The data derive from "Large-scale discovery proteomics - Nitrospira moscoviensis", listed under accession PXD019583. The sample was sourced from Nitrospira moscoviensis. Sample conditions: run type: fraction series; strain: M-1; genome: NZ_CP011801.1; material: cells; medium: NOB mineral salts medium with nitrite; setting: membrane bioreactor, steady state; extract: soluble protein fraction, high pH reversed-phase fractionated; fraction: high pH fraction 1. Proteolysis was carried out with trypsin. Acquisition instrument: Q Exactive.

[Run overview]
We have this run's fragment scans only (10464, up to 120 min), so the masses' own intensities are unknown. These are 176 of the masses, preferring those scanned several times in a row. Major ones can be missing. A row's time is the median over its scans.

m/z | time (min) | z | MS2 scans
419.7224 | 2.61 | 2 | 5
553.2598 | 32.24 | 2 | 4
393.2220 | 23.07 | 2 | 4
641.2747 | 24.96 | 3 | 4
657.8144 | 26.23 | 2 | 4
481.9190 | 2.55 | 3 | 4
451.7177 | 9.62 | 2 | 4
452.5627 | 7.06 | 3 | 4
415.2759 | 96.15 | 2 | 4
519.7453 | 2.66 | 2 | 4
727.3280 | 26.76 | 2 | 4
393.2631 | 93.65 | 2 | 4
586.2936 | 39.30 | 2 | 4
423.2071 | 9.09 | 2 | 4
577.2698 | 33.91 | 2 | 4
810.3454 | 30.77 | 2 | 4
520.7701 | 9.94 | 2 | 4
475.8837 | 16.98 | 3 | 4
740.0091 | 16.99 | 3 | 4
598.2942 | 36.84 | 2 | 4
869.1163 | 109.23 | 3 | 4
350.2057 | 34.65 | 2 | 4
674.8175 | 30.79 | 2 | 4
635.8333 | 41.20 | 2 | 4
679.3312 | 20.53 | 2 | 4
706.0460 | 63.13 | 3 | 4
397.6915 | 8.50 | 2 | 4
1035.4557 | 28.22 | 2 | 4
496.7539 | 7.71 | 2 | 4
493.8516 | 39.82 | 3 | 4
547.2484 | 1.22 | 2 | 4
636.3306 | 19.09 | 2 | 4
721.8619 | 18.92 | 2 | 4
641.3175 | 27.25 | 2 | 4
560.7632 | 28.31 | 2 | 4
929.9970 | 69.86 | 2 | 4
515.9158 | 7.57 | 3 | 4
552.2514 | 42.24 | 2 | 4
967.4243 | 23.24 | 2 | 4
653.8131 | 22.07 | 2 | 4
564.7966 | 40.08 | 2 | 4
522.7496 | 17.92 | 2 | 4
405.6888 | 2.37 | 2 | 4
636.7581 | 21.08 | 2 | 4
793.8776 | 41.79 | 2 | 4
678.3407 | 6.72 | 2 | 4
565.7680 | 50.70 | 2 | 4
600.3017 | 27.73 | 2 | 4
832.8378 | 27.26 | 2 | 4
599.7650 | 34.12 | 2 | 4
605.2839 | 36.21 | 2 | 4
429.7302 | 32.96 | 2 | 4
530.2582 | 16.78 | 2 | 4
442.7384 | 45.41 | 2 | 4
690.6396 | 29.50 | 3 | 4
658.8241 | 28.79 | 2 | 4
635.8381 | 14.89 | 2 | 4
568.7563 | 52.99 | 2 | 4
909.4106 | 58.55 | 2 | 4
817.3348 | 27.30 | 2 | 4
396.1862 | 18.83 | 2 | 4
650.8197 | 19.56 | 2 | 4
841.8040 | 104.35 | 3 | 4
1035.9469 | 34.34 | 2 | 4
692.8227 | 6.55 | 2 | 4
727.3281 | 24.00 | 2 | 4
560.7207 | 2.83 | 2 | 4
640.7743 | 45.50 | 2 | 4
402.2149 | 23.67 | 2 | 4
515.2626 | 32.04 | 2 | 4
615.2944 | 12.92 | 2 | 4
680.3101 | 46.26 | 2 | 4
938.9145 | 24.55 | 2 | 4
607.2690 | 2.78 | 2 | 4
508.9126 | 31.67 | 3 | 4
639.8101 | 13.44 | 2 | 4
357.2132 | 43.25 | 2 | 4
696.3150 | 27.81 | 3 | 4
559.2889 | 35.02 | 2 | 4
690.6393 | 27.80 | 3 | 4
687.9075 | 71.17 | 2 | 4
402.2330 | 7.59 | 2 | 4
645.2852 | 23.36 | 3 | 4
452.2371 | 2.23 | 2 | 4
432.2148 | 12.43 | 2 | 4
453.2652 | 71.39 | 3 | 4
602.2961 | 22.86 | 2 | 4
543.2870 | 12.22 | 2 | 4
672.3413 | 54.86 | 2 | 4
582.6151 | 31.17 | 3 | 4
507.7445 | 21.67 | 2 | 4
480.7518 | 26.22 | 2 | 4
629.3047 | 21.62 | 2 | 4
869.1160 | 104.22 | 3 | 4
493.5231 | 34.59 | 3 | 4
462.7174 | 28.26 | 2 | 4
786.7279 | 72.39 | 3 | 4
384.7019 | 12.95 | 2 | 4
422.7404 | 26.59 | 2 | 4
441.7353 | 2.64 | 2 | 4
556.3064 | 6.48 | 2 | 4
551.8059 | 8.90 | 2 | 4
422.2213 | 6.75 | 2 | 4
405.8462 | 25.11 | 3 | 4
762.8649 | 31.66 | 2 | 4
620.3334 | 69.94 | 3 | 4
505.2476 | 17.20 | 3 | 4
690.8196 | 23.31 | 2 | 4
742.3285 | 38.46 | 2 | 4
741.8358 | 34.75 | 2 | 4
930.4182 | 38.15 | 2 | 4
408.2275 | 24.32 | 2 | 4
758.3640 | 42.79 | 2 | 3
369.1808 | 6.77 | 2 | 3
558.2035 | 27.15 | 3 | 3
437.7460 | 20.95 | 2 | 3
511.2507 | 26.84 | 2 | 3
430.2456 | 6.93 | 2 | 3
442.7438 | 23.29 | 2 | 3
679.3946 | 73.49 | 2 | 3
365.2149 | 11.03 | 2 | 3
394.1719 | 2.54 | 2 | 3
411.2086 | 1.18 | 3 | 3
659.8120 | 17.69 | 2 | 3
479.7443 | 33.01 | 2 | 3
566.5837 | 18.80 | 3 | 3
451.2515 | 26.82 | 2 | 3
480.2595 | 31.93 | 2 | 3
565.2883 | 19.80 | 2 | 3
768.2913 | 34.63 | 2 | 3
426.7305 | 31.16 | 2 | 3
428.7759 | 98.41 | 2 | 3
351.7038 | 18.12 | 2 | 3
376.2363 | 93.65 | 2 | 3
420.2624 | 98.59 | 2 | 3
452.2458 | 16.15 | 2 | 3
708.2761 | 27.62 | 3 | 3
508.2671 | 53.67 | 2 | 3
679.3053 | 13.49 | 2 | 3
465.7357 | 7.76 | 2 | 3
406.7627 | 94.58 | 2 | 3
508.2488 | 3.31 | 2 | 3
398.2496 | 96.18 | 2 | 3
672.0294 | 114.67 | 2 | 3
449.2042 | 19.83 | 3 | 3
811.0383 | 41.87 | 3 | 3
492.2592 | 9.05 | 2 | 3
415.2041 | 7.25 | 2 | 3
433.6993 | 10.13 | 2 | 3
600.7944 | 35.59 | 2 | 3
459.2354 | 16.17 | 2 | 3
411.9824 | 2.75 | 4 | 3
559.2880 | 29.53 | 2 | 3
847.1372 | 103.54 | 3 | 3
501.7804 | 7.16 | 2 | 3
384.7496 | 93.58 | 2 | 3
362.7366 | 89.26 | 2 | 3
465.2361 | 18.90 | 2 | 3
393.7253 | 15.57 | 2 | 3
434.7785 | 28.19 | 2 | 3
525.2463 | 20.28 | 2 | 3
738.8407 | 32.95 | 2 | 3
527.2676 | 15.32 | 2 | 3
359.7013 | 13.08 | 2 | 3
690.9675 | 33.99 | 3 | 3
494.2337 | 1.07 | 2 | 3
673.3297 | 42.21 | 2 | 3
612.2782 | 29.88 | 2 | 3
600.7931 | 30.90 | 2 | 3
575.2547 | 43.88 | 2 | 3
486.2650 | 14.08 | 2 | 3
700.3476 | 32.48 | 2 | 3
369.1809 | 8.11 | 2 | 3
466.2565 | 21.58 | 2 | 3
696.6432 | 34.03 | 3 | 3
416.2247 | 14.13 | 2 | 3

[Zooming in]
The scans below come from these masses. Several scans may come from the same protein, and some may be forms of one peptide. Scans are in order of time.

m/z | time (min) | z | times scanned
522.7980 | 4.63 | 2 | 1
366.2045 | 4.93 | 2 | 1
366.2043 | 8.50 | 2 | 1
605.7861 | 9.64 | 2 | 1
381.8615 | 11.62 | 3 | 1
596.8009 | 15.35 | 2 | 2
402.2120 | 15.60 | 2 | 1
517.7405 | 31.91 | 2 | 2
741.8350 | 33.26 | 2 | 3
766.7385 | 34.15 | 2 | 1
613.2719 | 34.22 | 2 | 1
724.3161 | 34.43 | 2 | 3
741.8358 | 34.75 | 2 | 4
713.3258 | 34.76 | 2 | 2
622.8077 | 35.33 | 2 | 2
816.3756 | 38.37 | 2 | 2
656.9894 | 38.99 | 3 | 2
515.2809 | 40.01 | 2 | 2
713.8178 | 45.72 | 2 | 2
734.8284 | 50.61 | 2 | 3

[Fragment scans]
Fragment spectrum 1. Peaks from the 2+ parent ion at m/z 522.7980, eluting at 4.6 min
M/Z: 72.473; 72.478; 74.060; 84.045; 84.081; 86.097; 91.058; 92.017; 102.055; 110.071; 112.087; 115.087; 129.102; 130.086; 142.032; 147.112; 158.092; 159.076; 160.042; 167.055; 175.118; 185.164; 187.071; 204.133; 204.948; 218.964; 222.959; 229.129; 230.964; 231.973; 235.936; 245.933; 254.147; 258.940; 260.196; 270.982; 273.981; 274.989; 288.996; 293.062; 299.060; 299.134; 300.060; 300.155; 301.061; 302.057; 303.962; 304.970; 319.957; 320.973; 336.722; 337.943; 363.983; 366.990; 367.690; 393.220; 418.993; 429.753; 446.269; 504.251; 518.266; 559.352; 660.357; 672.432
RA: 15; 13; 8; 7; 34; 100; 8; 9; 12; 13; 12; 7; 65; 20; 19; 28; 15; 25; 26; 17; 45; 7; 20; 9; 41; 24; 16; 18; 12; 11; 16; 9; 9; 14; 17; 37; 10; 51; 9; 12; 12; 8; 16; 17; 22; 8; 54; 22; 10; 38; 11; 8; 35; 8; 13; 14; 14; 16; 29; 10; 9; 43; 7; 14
Peptide call: no confident match

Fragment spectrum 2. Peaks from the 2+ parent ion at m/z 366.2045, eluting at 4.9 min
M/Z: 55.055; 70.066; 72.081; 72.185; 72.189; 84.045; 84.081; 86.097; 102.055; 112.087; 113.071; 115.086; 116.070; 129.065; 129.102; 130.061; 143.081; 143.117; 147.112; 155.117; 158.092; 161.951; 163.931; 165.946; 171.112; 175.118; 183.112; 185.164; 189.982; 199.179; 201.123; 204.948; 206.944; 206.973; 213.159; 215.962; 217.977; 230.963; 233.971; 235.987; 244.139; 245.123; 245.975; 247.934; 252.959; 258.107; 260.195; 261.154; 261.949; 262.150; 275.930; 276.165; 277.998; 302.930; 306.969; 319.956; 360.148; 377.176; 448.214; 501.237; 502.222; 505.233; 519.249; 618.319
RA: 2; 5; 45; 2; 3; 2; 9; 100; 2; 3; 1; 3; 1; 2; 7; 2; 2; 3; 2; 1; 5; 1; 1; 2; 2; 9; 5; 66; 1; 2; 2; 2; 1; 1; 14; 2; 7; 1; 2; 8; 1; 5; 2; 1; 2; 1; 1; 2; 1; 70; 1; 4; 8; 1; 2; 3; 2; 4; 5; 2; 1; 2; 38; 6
Peptide call: LVAADSR
ID confidence: 0.99
Source protein: Small ribosomal subunit protein bS16 (rpsP, A0A0K2GGK0)
Marked peaks:
72.08 → immonium V
86.10 → immonium L/I
112.09 → immonium R-NH3
115.09 → internal-AA-CO
143.08 → internal-AA
143.12 → internal-VA-CO
158.09 → y1-NH3
171.11 → internal-VA
175.12 → y1
185.16 → a2
213.16 → b2
244.14 → y2-H2O
245.12 → y2-NH3
258.11 → internal-AAD
262.15 → y2
360.15 → y3-NH3
377.18 → y3
448.21 → y4
501.24 → y5-H2O
502.22 → y5-NH3
519.25 → y5
618.32 → y6

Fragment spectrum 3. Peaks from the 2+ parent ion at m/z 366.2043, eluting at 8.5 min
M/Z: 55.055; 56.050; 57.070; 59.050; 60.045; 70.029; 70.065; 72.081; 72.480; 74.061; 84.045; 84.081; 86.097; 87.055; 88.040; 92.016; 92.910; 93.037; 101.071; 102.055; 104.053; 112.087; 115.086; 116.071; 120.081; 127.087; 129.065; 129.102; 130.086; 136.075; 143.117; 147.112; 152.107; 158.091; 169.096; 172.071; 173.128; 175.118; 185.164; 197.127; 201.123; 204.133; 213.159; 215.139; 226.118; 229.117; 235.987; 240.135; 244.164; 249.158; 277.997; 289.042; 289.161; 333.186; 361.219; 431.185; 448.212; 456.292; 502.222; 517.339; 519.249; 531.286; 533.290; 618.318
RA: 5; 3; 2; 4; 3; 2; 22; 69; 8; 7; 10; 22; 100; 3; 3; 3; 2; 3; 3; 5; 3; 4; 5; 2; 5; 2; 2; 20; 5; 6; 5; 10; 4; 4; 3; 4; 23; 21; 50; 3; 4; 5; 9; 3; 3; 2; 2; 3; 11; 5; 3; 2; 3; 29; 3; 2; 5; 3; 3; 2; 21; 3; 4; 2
Peptide call: LVAADSR
ID confidence: 0.35
Alternative assignments: LVAN[+0.9840]TGR (0.25); none of these (0.40)
Different peptides fit this precursor.
Source protein: Small ribosomal subunit protein bS16 (rpsP, A0A0K2GGK0), if the peptide is right
Marked peaks (best match):
60.05 → immonium S
72.08 → immonium V
86.10 → immonium L/I
88.04 → immonium D
112.09 → immonium R-NH3
158.09 → y1-NH3
175.12 → y1
185.16 → a2
213.16 → b2
431.19 → y4-NH3
448.21 → y4
502.22 → y5-NH3
519.25 → y5
618.32 → y6

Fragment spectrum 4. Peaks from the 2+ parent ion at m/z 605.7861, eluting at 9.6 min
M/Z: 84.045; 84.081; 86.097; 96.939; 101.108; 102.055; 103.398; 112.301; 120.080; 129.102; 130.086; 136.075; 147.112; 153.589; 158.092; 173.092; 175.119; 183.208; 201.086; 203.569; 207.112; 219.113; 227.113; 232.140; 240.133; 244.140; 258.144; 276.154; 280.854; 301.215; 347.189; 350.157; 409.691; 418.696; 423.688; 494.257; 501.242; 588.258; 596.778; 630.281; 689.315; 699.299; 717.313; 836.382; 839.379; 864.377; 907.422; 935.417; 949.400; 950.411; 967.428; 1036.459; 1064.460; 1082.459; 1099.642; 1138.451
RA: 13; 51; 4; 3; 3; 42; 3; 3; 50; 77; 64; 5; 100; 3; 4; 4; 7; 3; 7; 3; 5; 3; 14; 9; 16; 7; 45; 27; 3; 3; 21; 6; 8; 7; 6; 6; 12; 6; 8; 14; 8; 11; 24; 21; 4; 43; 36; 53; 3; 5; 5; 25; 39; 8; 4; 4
Peptide call: SRQEESFAEK
ID confidence: 0.99
Source protein: 6-phosphogluconate dehydrogenase (Decarboxylating) (gnd, A0A0K2GAZ1)
Marked peaks:
84.05 → immonium E-H2O
84.08 → immonium K-NH3
101.11 → immonium K
102.06 → immonium E
120.08 → immonium F
129.10 → y1-H2O
130.09 → y1-NH3
147.11 → y1
173.09 → internal-AE-CO
201.09 → internal-AE
219.11 → internal-FA
227.11 → b2-NH3
244.14 → b2
258.14 → y2-H2O
276.15 → y2
347.19 → y3
350.16 → b6-H2O^2+
423.69 → b7-H2O^2+
494.26 → y4
501.24 → b4
596.78 → p-H2O^2+
630.28 → b5
689.32 → a6
699.30 → b6-H2O
717.31 → b6
836.38 → a7
839.38 → y7
864.38 → b7
907.42 → a8
935.42 → b8
950.41 → y8-NH3
967.43 → y8
1036.46 → a9
1064.46 → b9

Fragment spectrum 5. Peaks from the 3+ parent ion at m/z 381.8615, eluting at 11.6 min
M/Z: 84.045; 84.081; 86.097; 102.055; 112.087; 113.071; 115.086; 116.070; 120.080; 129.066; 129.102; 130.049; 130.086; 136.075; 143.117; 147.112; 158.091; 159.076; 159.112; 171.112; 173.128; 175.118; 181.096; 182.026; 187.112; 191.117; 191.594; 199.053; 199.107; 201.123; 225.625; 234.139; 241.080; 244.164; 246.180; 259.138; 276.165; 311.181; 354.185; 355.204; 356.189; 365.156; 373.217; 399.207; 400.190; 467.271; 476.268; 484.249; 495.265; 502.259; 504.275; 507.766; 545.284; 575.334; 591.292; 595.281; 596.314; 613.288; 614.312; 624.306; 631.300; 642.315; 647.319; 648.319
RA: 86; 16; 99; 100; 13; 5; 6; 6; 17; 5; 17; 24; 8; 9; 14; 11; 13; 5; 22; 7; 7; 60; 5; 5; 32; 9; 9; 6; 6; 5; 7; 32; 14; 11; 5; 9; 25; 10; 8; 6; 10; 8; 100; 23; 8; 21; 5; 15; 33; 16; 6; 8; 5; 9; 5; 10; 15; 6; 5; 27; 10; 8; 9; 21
Peptide call: ENRIEEPTR
ID confidence: 0.99
Source protein: Putative general secretion pathway protein D (NITMOv2_4575, A0A0K2GJ26)
Marked peaks:
84.05 → immonium E-H2O
86.10 → immonium L/I
102.06 → a1
112.09 → immonium R-NH3
158.09 → y1-NH3
171.11 → internal-PT-CO
175.12 → y1
181.10 → internal-PT-H2O
187.11 → y3^2+
191.59 → b3-H2O^2+
199.11 → internal-PT
259.14 → y2-NH3
276.17 → y2
355.20 → y3-H2O
356.19 → y3-NH3
373.22 → y3
400.19 → b3
484.25 → y4-H2O
495.27 → b4-H2O
502.26 → y4
507.77 → y8^2+
613.29 → y5-H2O
624.31 → b5-H2O
631.30 → y5
642.32 → b5

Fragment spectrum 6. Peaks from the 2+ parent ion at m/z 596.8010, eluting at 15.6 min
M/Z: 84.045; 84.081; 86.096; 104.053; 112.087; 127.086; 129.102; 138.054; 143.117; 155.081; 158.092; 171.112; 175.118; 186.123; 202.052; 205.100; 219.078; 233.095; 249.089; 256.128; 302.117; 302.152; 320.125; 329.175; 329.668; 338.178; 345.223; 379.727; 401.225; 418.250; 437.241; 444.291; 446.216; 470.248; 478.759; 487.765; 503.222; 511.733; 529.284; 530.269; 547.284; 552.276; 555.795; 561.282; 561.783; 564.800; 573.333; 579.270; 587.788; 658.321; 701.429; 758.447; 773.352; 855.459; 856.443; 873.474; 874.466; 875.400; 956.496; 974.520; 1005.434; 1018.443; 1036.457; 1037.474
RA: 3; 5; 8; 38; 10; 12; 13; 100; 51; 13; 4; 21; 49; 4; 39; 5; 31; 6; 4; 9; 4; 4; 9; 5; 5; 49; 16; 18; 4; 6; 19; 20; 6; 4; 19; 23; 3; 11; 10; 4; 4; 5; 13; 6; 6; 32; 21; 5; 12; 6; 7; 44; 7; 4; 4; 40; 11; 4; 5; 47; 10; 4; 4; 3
Peptide call: AM[+15.9949]TN[+0.9840]GKEVGLR
ID confidence: 0.99
Source protein: Putative Nitrite oxidoreductase, membrane subunit (NITMOv2_3624, A0A0K2GGE5)
Marked peaks:
84.05 → immonium E-H2O
84.08 → immonium K-NH3
86.10 → immonium L/I
104.05 → immonium M
112.09 → immonium R-NH3
143.12 → internal-GL-CO
155.08 → b2-CH4SO
158.09 → y1-NH3
171.11 → internal-GL
175.12 → y1
186.12 → internal-GK
219.08 → b2
249.09 → internal-M[+15.9949]T
256.13 → b3-CH4SO
302.12 → b3-H2O
320.13 → b3
345.22 → y3
379.73 → y7^2+
437.24 → y8^2+
444.29 → y4
478.76 → y9-H2O^2+
487.77 → y9^2+
529.28 → y10-CH4SO^2+
552.28 → y10-H2O^2+
561.28 → y10^2+
561.78 → y10^2+ M+1
564.80 → p-CH4SO^2+
573.33 → y5
701.43 → y6
758.45 → y7
855.46 → y8-H2O
856.44 → y8-NH3
873.47 → y8
974.52 → y9

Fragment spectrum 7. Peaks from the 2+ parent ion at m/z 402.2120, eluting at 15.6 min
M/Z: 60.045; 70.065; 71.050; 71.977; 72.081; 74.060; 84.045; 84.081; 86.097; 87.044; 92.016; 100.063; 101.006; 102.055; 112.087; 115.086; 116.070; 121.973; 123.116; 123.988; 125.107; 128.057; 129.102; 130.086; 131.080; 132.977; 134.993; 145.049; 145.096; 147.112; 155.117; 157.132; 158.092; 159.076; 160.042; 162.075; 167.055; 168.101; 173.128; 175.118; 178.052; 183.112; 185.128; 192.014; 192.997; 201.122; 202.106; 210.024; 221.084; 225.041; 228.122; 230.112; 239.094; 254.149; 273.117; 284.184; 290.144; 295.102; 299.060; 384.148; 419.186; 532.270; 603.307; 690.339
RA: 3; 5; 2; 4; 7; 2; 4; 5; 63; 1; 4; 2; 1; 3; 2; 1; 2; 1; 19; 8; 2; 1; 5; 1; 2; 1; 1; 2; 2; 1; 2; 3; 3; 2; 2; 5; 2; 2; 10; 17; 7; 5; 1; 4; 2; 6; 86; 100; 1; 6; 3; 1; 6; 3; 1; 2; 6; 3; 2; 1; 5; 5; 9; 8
Peptide call: LSAIEDR
ID confidence: 0.90
Source protein: DNA repair protein RecN (recN, A0A0K2GA97)
Marked peaks:
60.05 → immonium S
84.05 → immonium E-H2O
86.10 → immonium L/I
102.06 → immonium E
112.09 → immonium R-NH3
158.09 → y1-NH3
173.13 → a2
175.12 → y1
183.11 → b2-H2O
201.12 → b2
254.15 → b3-H2O
273.12 → y2-NH3
290.14 → y2
419.19 → y3
532.27 → y4
603.31 → y5
690.34 → y6

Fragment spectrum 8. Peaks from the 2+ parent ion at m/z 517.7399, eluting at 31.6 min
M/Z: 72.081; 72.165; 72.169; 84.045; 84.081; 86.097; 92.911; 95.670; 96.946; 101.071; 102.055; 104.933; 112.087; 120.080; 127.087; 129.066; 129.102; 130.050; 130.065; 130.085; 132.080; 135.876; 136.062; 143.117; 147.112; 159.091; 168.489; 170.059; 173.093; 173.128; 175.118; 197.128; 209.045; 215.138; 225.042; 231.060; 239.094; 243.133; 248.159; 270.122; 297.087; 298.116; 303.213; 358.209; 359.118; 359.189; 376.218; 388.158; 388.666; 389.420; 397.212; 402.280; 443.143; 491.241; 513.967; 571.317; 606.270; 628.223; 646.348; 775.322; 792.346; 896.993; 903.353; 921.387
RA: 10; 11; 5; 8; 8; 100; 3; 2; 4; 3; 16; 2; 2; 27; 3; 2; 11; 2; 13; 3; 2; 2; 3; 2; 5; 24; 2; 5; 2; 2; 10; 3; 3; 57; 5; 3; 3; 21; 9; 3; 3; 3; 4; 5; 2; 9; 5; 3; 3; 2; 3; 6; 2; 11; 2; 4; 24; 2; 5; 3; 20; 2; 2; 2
Peptide call: LEWN[+0.9840]DQTK
ID confidence: 0.99
Source protein: Putative Nitrite oxidoreductase, membrane subunit (NITMOv2_3624, A0A0K2GGE5)
Marked peaks:
84.05 → immonium E-H2O
84.08 → immonium K-NH3
86.10 → immonium L/I
101.07 → immonium Q
102.06 → immonium E
129.10 → y1-H2O
130.09 → y1-NH3
147.11 → y1
159.09 → immonium W
215.14 → a2
231.06 → internal-N[+0.9840]D
243.13 → b2
248.16 → y2
358.21 → y3-H2O
359.12 → internal-N[+0.9840]DQ
359.19 → y3-NH3
376.22 → y3
491.24 → y4
606.27 → y5
775.32 → y6-NH3
792.35 → y6
921.39 → y7

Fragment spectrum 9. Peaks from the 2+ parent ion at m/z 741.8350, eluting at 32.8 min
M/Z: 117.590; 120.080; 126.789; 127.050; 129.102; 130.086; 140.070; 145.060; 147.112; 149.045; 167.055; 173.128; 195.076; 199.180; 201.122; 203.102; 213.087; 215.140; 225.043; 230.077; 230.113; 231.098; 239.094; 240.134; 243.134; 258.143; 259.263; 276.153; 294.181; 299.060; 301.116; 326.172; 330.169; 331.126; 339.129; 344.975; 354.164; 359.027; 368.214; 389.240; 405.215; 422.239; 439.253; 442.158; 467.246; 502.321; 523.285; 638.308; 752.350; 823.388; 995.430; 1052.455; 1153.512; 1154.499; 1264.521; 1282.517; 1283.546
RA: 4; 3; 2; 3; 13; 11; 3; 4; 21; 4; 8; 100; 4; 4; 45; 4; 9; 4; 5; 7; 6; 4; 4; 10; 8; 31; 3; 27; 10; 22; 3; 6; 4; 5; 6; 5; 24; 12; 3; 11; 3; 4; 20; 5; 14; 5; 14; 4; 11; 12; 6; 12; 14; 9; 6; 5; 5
Peptide call: SLETGD[+57.0215]ANDTQFK
ID confidence: 0.90
Source protein: Putative Nitrite oxidoreductase, membrane subunit (NITMOv2_3624, A0A0K2GGE5)
Marked peaks:
120.08 → immonium F
129.10 → y1-H2O
130.09 → y1-NH3
147.11 → y1
173.13 → a2
201.12 → b2
203.10 → internal-ET-CO
213.09 → internal-ET-H2O
215.14 → internal-LE-CO
230.08 → internal-GD[+57.0215]
230.11 → internal-TQ
231.10 → internal-ET
243.13 → internal-LE
294.18 → y2
330.17 → b3
331.13 → internal-TGD[+57.0215]
405.22 → y3-NH3
422.24 → y3
523.29 → y4
638.31 → y5
752.35 → y6
823.39 → y7
995.43 → y8
1052.46 → y9
1153.51 → y10
1264.52 → y11-H2O

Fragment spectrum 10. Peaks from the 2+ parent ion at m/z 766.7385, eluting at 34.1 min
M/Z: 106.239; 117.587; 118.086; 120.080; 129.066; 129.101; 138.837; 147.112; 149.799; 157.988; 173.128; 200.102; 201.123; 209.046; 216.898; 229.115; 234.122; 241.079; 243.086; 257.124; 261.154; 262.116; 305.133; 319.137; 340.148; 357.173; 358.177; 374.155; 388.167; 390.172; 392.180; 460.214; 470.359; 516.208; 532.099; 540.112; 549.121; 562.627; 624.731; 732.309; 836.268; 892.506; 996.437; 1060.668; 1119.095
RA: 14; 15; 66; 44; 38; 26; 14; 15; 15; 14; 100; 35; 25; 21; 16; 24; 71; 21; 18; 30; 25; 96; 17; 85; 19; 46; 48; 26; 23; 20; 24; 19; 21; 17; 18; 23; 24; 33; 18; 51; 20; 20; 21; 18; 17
Peptide call: none found

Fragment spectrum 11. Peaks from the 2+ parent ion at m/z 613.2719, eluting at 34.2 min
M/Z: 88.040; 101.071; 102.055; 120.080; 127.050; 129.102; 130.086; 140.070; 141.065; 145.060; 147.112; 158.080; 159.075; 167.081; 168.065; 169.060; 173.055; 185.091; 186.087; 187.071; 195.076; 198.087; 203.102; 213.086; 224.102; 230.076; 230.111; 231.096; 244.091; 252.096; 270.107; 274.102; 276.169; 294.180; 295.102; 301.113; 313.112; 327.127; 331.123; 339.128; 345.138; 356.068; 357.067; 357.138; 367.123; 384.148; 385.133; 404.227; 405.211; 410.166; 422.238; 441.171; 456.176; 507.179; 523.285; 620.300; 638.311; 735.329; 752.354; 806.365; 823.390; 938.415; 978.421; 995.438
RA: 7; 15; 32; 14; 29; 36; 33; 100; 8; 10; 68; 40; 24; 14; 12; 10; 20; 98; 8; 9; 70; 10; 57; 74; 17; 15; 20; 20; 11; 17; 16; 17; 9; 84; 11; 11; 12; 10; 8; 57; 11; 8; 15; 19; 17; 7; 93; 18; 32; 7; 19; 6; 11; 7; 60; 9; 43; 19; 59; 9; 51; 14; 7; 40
Against scan 9, the neutral mass is about 257.13 Da lighter. Shared peaks include that scan's y1, y2, y3, y4, y5, y6 and y7.
Peptide call: ETGDANDTQFK
ID confidence: 0.90
Source protein: Putative Nitrite oxidoreductase, membrane subunit (NITMOv2_3624, A0A0K2GGE5)
Marked peaks:
88.04 → immonium D
101.07 → immonium Q
102.06 → a1
120.08 → immonium F
129.10 → y1-H2O
130.09 → y1-NH3
141.07 → internal-TG-H2O
145.06 → internal-GD-CO
147.11 → y1
159.08 → internal-TG
173.06 → internal-GD
186.09 → internal-AN
187.07 → internal-DA
203.10 → a2
213.09 → b2-H2O
230.08 → internal-ND
230.11 → internal-TQ
231.10 → b2
244.09 → internal-GDA
270.11 → b3-H2O
274.10 → internal-TGD
276.17 → y2-H2O
294.18 → y2
301.11 → internal-DAN
313.11 → internal-NDT-H2O
327.13 → internal-DTQ-H2O
331.12 → internal-NDT
345.14 → internal-DTQ
385.13 → b4-H2O
404.23 → y3-H2O
405.21 → y3-NH3
422.24 → y3
523.29 → y4
620.30 → y5-H2O
638.31 → y5
735.33 → y6-NH3
752.35 → y6
806.37 → y7-NH3
823.39 → y7
938.42 → y8
995.44 → y9

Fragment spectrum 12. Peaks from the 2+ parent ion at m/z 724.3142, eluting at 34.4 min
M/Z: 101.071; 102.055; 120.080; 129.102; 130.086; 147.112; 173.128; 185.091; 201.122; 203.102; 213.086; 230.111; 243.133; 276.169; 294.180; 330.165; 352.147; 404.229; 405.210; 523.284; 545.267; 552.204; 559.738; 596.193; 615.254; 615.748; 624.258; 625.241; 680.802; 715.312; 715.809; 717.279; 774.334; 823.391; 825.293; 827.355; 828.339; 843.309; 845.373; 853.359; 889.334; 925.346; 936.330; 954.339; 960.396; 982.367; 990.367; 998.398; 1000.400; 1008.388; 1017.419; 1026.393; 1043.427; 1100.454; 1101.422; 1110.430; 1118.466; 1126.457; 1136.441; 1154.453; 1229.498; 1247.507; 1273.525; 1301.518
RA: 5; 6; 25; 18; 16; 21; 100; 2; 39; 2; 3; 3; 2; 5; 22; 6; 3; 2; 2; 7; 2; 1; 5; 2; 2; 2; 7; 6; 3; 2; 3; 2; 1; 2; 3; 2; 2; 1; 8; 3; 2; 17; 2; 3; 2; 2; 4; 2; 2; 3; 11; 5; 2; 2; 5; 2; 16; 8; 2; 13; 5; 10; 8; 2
Against scan 9, the neutral mass is about 35.04 Da lighter. Recurring here: that scan's b2, b3, y1, y2 and y4. Moved by the same mass: that scan's y8 to 960.40, y9 to 1017.42, y10 to 1118.47.
Peptide call: SLETGDANDTQFK + a sodium ion in place of a proton (+21.982 Da) (site open)
ID confidence: 0.90
Source protein: Putative Nitrite oxidoreductase, membrane subunit (NITMOv2_3624, A0A0K2GGE5)
Marked peaks:
101.07 → immonium Q
102.06 → immonium E
120.08 → immonium F
129.10 → y1-H2O
130.09 → y1-NH3
147.11 → y1
173.13 → a2
201.12 → b2
230.11 → internal-TQ
243.13 → internal-LE
276.17 → y2-H2O
294.18 → y2
330.17 → b3
404.23 → y3-H2O
405.21 → y3-NH3
523.28 → y4
559.74 → y10^2+
615.25 → y11-H2O^2+
615.75 → y11-NH3^2+
624.26 → y11^2+
680.80 → y12^2+
715.31 → p-H2O^2+
715.81 → p-NH3^2+
774.33 → y6
827.36 → y7-H2O
828.34 → y7-NH3
845.37 → y7
925.35 → b9
960.40 → y8
998.40 → a10
1000.40 → y9-NH3
1008.39 → b10-H2O
1017.42 → y9
1026.39 → b10
1100.45 → y10-H2O
1118.47 → y10
1126.46 → a11
1136.44 → b11-H2O
1154.45 → b11
1229.50 → y11-H2O
1247.51 → y11
1273.53 → a12
1301.52 → b12

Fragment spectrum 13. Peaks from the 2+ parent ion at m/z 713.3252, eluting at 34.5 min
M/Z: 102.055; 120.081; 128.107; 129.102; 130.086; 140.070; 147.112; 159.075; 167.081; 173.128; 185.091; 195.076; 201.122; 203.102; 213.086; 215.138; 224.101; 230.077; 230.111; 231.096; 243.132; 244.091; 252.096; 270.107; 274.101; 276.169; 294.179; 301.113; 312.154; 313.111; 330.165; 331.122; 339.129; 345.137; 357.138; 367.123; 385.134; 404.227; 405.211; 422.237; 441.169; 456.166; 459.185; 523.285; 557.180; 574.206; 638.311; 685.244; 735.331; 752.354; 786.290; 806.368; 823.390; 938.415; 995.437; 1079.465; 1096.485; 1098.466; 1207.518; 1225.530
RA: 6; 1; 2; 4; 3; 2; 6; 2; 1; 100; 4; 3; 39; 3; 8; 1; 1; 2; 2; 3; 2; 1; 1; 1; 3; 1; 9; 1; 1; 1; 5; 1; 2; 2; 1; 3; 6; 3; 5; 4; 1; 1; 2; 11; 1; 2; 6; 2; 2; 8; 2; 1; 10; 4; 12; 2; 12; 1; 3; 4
Compared with scan 12, this peptide measures about 21.98 Da lighter. Recurring here: that scan's b2, b3, y1, y2 and y4. Moved by the same mass: that scan's y6 to 752.35, y7 to 823.39, y8 to 938.42, y9 to 995.44, y10 to 1096.49.
Peptide call: SLETGDANDTQFK
ID confidence: 0.99
Source protein: Putative Nitrite oxidoreductase, membrane subunit (NITMOv2_3624, A0A0K2GGE5)
Marked peaks:
102.06 → immonium E
120.08 → immonium F
129.10 → y1-H2O
130.09 → y1-NH3
147.11 → y1
159.08 → internal-TG
173.13 → a2
201.12 → b2
203.10 → internal-ET-CO
213.09 → internal-ET-H2O
215.14 → internal-LE-CO
230.08 → internal-ND
230.11 → internal-TQ
231.10 → internal-ET
243.13 → internal-LE
244.09 → internal-GDA
274.10 → internal-TGD
276.17 → y2-H2O
294.18 → y2
301.11 → internal-DAN
312.15 → b3-H2O
313.11 → internal-NDT-H2O
330.17 → b3
331.12 → internal-NDT
345.14 → internal-DTQ
404.23 → y3-H2O
405.21 → y3-NH3
422.24 → y3
459.19 → internal-NDTQ
523.29 → y4
638.31 → y5
735.33 → y6-NH3
752.35 → y6
806.37 → y7-NH3
823.39 → y7
938.42 → y8
995.44 → y9
1079.47 → y10-NH3
1096.49 → y10
1207.52 → y11-H2O
1225.53 → y11

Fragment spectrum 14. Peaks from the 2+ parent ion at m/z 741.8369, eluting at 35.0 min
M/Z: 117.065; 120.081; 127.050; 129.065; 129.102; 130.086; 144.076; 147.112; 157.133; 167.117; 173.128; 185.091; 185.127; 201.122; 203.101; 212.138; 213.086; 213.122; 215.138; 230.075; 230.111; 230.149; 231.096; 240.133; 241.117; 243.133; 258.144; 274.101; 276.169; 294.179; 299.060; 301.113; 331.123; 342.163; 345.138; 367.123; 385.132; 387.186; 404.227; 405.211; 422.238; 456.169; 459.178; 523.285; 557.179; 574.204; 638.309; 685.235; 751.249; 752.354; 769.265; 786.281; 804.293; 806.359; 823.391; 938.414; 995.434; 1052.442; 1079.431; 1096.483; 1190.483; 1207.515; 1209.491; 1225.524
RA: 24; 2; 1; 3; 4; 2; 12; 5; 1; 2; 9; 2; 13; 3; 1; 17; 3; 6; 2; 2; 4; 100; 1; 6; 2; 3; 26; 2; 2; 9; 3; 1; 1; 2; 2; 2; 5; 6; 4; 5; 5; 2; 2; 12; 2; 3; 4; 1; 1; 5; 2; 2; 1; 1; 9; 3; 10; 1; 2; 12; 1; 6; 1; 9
Same precursor as scan 9, but 2 min later. A modification may sit on another residue here, which would move the fragments between the two sites. The peaks in common include scan 9's y1, y2, y3, y4, y5, y6 and y7.
Peptide call: [+57.0215]-SLETGDANDTQFK
ID confidence: 0.70
Alternative assignments: none of these (0.30)
Source protein: Putative Nitrite oxidoreductase, membrane subunit (NITMOv2_3624, A0A0K2GGE5), if the peptide is right
Marked peaks:
117.07 → a1
120.08 → immonium F
129.10 → y1-H2O
130.09 → y1-NH3
147.11 → y1
203.10 → internal-ET-CO
213.09 → internal-ET-H2O
215.14 → internal-LE-CO
230.08 → internal-ND
230.11 → internal-TQ
230.15 → a2
231.10 → internal-ET
240.13 → b2-H2O
243.13 → internal-LE
258.14 → b2
274.10 → internal-TGD
276.17 → y2-H2O
294.18 → y2
301.11 → internal-DAN
331.12 → internal-NDT
345.14 → internal-DTQ
387.19 → b3
404.23 → y3-H2O
405.21 → y3-NH3
422.24 → y3
459.18 → internal-NDTQ
523.29 → y4
638.31 → y5
752.35 → y6
806.36 → y7-NH3
823.39 → y7
938.41 → y8
995.43 → y9
1096.48 → y10
1207.52 → y11-H2O
1225.52 → y11

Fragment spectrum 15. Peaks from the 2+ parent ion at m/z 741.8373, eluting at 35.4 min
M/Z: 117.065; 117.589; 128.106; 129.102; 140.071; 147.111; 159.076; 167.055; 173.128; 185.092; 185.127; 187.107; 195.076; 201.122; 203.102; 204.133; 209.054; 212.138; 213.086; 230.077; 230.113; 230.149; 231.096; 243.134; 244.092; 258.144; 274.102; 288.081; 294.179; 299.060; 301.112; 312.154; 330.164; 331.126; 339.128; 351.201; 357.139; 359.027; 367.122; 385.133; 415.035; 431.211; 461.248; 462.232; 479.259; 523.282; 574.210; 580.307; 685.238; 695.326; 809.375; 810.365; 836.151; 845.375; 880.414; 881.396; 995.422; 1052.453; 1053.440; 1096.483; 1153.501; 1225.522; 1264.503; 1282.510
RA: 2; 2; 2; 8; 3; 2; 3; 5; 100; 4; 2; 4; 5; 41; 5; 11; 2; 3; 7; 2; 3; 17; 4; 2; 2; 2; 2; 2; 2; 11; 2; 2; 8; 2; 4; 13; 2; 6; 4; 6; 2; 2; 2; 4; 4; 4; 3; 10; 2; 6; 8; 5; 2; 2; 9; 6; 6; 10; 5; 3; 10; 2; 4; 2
Same precursor as scan 9, but 3 min later. A modification may sit on another residue here, which would move the fragments between the two sites. Recurring here: scan 9's b2, b3, y9 and y10.
Peptide call: SLETGDANDTQFK[+57.0215]
ID confidence: 0.70
Alternative assignments: none of these (0.30)
Source protein: Putative Nitrite oxidoreductase, membrane subunit (NITMOv2_3624, A0A0K2GGE5), if the peptide is right
Marked peaks:
159.08 → internal-TG
173.13 → a2
187.11 → y1-NH3
201.12 → b2
203.10 → internal-ET-CO
204.13 → y1
213.09 → internal-ET-H2O
230.08 → internal-ND
230.11 → internal-TQ
231.10 → internal-ET
243.13 → internal-LE
244.09 → internal-GDA
274.10 → internal-TGD
301.11 → internal-DAN
312.15 → b3-H2O
330.16 → b3
331.13 → internal-NDT
351.20 → y2
431.21 → b4
461.25 → y3-H2O
462.23 → y3-NH3
479.26 → y3
580.31 → y4
695.33 → y5
809.38 → y6
880.41 → y7
1052.45 → y9
1153.50 → y10

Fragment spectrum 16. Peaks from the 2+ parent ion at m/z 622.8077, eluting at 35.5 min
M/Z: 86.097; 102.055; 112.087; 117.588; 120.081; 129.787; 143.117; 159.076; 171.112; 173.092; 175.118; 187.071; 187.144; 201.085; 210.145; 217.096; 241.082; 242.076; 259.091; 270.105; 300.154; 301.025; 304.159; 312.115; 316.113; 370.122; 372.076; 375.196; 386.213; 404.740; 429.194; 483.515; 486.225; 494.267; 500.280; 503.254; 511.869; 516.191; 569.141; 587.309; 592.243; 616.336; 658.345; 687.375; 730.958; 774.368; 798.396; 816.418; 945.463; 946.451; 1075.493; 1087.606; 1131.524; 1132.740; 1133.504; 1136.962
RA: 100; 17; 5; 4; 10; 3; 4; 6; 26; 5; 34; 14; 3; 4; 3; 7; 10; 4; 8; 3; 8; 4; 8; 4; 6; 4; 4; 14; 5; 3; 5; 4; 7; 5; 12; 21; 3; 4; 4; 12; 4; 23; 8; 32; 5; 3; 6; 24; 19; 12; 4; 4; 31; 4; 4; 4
Peptide call: IGEEEALQAER
ID confidence: 0.99
Source protein: DNA repair protein RecN (recN, A0A0K2GA97)
Marked peaks:
86.10 → immonium L/I
102.06 → immonium E
112.09 → immonium R-NH3
143.12 → a2
159.08 → internal-GE-CO
171.11 → b2
173.09 → internal-EA-CO
175.12 → y1
187.07 → internal-GE
201.09 → internal-EA
241.08 → internal-EE-H2O
259.09 → internal-EE
300.15 → b3
304.16 → y2
316.11 → internal-GEE
375.20 → y3
429.19 → b4
486.23 → y4-NH3
503.25 → y4
616.34 → y5
687.38 → y6
798.40 → y7-H2O
816.42 → y7
945.46 → y8
1131.52 → y10

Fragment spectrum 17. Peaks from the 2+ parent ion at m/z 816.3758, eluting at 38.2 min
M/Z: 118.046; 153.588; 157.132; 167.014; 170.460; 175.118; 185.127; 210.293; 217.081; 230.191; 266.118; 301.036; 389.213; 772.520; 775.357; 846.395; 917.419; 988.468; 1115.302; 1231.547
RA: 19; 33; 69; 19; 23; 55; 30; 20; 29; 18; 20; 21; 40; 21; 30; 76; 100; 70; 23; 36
Peptide call: ALSEDQAAAQEEVDR
ID confidence: 0.99
Source protein: Putative RND efflux system, membrane fusion protein (NITMOv2_0021, A0A0K2G6B4)
Marked peaks:
157.13 → a2
175.12 → y1
185.13 → b2
217.08 → internal-SE
389.21 → y3
775.36 → y6
846.40 → y7
917.42 → y8
988.47 → y9
1231.55 → y11

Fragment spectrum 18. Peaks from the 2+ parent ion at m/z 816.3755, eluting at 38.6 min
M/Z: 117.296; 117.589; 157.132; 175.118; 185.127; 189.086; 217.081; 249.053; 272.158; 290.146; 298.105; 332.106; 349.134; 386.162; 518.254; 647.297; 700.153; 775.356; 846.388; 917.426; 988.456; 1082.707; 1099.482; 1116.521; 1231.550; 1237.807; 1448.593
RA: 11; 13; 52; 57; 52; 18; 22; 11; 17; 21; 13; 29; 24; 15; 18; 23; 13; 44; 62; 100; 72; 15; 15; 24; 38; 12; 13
Same precursor as scan 17 and at about the same time. Recurring here: scan 17's b2, y1, y6, y7, y8, y9 and y11.
Peptide call: ALSEDQAAAQEEVDR
ID confidence: 0.99
Source protein: Putative RND efflux system, membrane fusion protein (NITMOv2_0021, A0A0K2G6B4)
Marked peaks:
157.13 → a2
175.12 → y1
185.13 → b2
189.09 → internal-SE-CO
217.08 → internal-SE
272.16 → b3
290.15 → y2
332.11 → internal-SED
386.16 → internal-DQAA
518.25 → y4
647.30 → y5
775.36 → y6
846.39 → y7
917.43 → y8
988.46 → y9
1116.52 → y10
1231.55 → y11

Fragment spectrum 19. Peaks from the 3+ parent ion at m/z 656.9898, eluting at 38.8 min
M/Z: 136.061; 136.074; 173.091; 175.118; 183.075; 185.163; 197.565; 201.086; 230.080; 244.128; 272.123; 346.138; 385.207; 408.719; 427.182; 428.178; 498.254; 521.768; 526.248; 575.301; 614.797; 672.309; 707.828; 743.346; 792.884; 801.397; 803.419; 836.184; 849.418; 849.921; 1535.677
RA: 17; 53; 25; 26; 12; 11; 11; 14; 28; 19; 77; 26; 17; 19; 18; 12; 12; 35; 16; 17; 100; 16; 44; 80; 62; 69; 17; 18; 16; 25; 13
Peptide call: DGVLVAADGEPESRPATER
ID confidence: 0.99
Source protein: Putative RND efflux system, membrane fusion protein (NITMOv2_0021, A0A0K2G6B4)
Marked peaks:
173.09 → internal-AT
175.12 → y1
244.13 → a3
272.12 → b3
385.21 → b4
408.72 → y7^2+
521.77 → y9^2+
614.80 → y11^2+
672.31 → y12^2+
707.83 → y13^2+
743.35 → y14^2+
792.88 → y15^2+
849.42 → y16^2+
849.92 → y16^2+ M+1

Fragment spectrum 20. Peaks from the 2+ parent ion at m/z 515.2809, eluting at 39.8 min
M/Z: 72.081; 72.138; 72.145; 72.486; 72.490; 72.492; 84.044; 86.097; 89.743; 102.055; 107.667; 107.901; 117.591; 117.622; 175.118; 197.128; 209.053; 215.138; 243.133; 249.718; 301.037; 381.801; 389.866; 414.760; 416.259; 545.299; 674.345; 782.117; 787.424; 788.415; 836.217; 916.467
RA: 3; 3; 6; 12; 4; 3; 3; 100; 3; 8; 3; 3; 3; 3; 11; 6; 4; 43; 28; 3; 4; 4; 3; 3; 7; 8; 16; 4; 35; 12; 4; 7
Peptide call: IELEEQIR
ID confidence: 0.99
Source protein: DNA repair protein RecN (recN, A0A0K2GA97)
Marked peaks:
84.04 → immonium E-H2O
86.10 → immonium L/I
102.06 → immonium E
175.12 → y1
215.14 → a2
243.13 → b2
416.26 → y3
545.30 → y4
674.35 → y5
787.42 → y6
916.47 → y7

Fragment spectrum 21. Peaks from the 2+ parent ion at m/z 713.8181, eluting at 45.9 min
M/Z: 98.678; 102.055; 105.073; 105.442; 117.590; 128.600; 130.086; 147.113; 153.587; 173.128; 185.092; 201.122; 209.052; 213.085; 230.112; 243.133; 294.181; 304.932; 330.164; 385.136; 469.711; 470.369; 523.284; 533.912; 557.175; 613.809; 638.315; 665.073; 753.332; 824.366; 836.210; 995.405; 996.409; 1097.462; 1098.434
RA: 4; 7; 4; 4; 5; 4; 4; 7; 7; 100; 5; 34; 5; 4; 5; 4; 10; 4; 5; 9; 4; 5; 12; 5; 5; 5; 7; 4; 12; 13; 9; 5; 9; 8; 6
Against scan 13, the neutral mass is about 0.99 Da heavier. The peaks in common include that scan's b2, b3, y1, y2, y4 and y5. Shifted by that mass: that scan's y6 to 753.33, y7 to 824.37, y9 to 996.41, y10 to 1097.46.
Peptide call: SLETGDAN[+0.9840]DTQFK
ID confidence: 0.98
Source protein: Putative Nitrite oxidoreductase, membrane subunit (NITMOv2_3624, A0A0K2GGE5)
Marked peaks:
102.06 → immonium E
130.09 → y1-NH3
147.11 → y1
173.13 → a2
201.12 → b2
230.11 → internal-TQ
243.13 → internal-LE
294.18 → y2
330.16 → b3
523.28 → y4
638.32 → y5
753.33 → y6
824.37 → y7
996.41 → y9
1097.46 → y10

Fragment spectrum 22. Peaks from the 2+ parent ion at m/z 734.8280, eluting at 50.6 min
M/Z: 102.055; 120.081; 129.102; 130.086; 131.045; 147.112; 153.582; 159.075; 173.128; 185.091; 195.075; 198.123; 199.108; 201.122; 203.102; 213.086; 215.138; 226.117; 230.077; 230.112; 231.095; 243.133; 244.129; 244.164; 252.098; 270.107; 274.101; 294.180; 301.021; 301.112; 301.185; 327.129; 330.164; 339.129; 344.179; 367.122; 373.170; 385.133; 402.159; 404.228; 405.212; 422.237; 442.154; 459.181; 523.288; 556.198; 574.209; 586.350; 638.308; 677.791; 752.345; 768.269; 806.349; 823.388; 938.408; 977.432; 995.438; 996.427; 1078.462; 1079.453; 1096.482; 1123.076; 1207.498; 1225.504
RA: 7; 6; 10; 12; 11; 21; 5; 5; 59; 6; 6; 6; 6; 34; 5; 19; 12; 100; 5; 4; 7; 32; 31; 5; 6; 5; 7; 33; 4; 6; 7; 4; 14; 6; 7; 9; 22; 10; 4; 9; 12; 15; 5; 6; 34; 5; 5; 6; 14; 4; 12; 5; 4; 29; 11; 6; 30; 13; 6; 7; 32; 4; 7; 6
Relative to scan 13, the neutral mass is about 43.01 Da heavier. The peaks in common include that scan's y3, y4, y5, y6, y7, y8, y9 and y10. Shifted by that mass: that scan's b2 to 244.13, b3 to 373.17.
Peptide call: [+43.0058]-SLETGDANDTQFK
ID confidence: 0.90
Source protein: Putative Nitrite oxidoreductase, membrane subunit (NITMOv2_3624, A0A0K2GGE5)
Marked peaks:
102.06 → immonium E
120.08 → immonium F
129.10 → y1-H2O
130.09 → y1-NH3
131.05 → b1
147.11 → y1
159.08 → internal-TG
203.10 → internal-ET-CO
213.09 → internal-ET-H2O
215.14 → internal-LE-CO
226.12 → b2-H2O
230.08 → internal-ND
230.11 → internal-TQ
231.10 → internal-ET
243.13 → internal-LE
244.13 → b2
274.10 → internal-TGD
294.18 → y2
301.11 → internal-DAN
344.18 → internal-LET
373.17 → b3
402.16 → internal-ANDT
404.23 → y3-H2O
405.21 → y3-NH3
422.24 → y3
459.18 → internal-NDTQ
523.29 → y4
638.31 → y5
752.35 → y6
823.39 → y7
938.41 → y8
977.43 → y9-H2O
995.44 → y9
1078.46 → y10-H2O
1079.45 → y10-NH3
1096.48 → y10
1207.50 → y11-H2O

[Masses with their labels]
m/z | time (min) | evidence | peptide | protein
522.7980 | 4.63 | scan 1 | unknown | -
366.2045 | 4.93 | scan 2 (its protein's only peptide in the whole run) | LVAADSR | rpsP (rests on one peptide)
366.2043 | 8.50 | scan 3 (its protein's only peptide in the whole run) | LVAADSR (only a guess) | rpsP, if the peptide is right (rests on one peptide)
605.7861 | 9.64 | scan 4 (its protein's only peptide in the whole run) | SRQEESFAEK | gnd (rests on one peptide)
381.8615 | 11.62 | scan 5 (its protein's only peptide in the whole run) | ENRIEEPTR | Putative general secretion pathway protein D (A0A0K2GJ26) (rests on one peptide)
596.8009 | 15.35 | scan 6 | AM[+15.9949]TN[+0.9840]GKEVGLR | Putative Nitrite oxidoreductase, membrane subunit (A0A0K2GGE5)
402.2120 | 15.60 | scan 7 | LSAIEDR | recN
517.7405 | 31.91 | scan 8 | LEWN[+0.9840]DQTK | Putative Nitrite oxidoreductase, membrane subunit (A0A0K2GGE5)
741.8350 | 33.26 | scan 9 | SLETGD[+57.0215]ANDTQFK | Putative Nitrite oxidoreductase, membrane subunit (A0A0K2GGE5)
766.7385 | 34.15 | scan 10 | unknown | -
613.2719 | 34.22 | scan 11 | ETGDANDTQFK | Putative Nitrite oxidoreductase, membrane subunit (A0A0K2GGE5)
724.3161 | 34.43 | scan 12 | SLETGDANDTQFK + a sodium ion in place of a proton (+21.982 Da) (site open) | Putative Nitrite oxidoreductase, membrane subunit (A0A0K2GGE5)
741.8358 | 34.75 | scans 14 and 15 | SLETGDANDTQFK[+57.0215] (uncertain) | Putative Nitrite oxidoreductase, membrane subunit (A0A0K2GGE5), if the peptide is right
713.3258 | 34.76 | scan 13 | SLETGDANDTQFK | Putative Nitrite oxidoreductase, membrane subunit (A0A0K2GGE5)
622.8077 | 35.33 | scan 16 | IGEEEALQAER | recN
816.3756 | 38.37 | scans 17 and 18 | ALSEDQAAAQEEVDR | Putative RND efflux system, membrane fusion protein (A0A0K2G6B4)
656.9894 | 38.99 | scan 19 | DGVLVAADGEPESRPATER | Putative RND efflux system, membrane fusion protein (A0A0K2G6B4)
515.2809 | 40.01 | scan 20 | IELEEQIR | recN
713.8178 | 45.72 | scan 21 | SLETGDAN[+0.9840]DTQFK | Putative Nitrite oxidoreductase, membrane subunit (A0A0K2GGE5)
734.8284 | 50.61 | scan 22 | [+43.0058]-SLETGDANDTQFK | Putative Nitrite oxidoreductase, membrane subunit (A0A0K2GGE5)

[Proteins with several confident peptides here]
- Scans 6, 8, 9, 11, 12, 13, 21 and 22: 4 peptides of Putative Nitrite oxidoreductase, membrane subunit (NITMOv2_3624, A0A0K2GGE5). These scans cover residues 91-109 and 271-283 of its 316 residues. Scans 14 and 15 may belong here too.
- Scans 7, 16 and 20: 3 peptides of DNA repair protein RecN (recN, A0A0K2GA97). These scans cover residues 176-183, 206-216 and 299-305 of its 559 residues.
- Scans 17, 18 and 19: 2 peptides of Putative RND efflux system, membrane fusion protein (NITMOv2_0021, A0A0K2G6B4). These scans cover residues 132-146 and 352-370 of its 375 residues.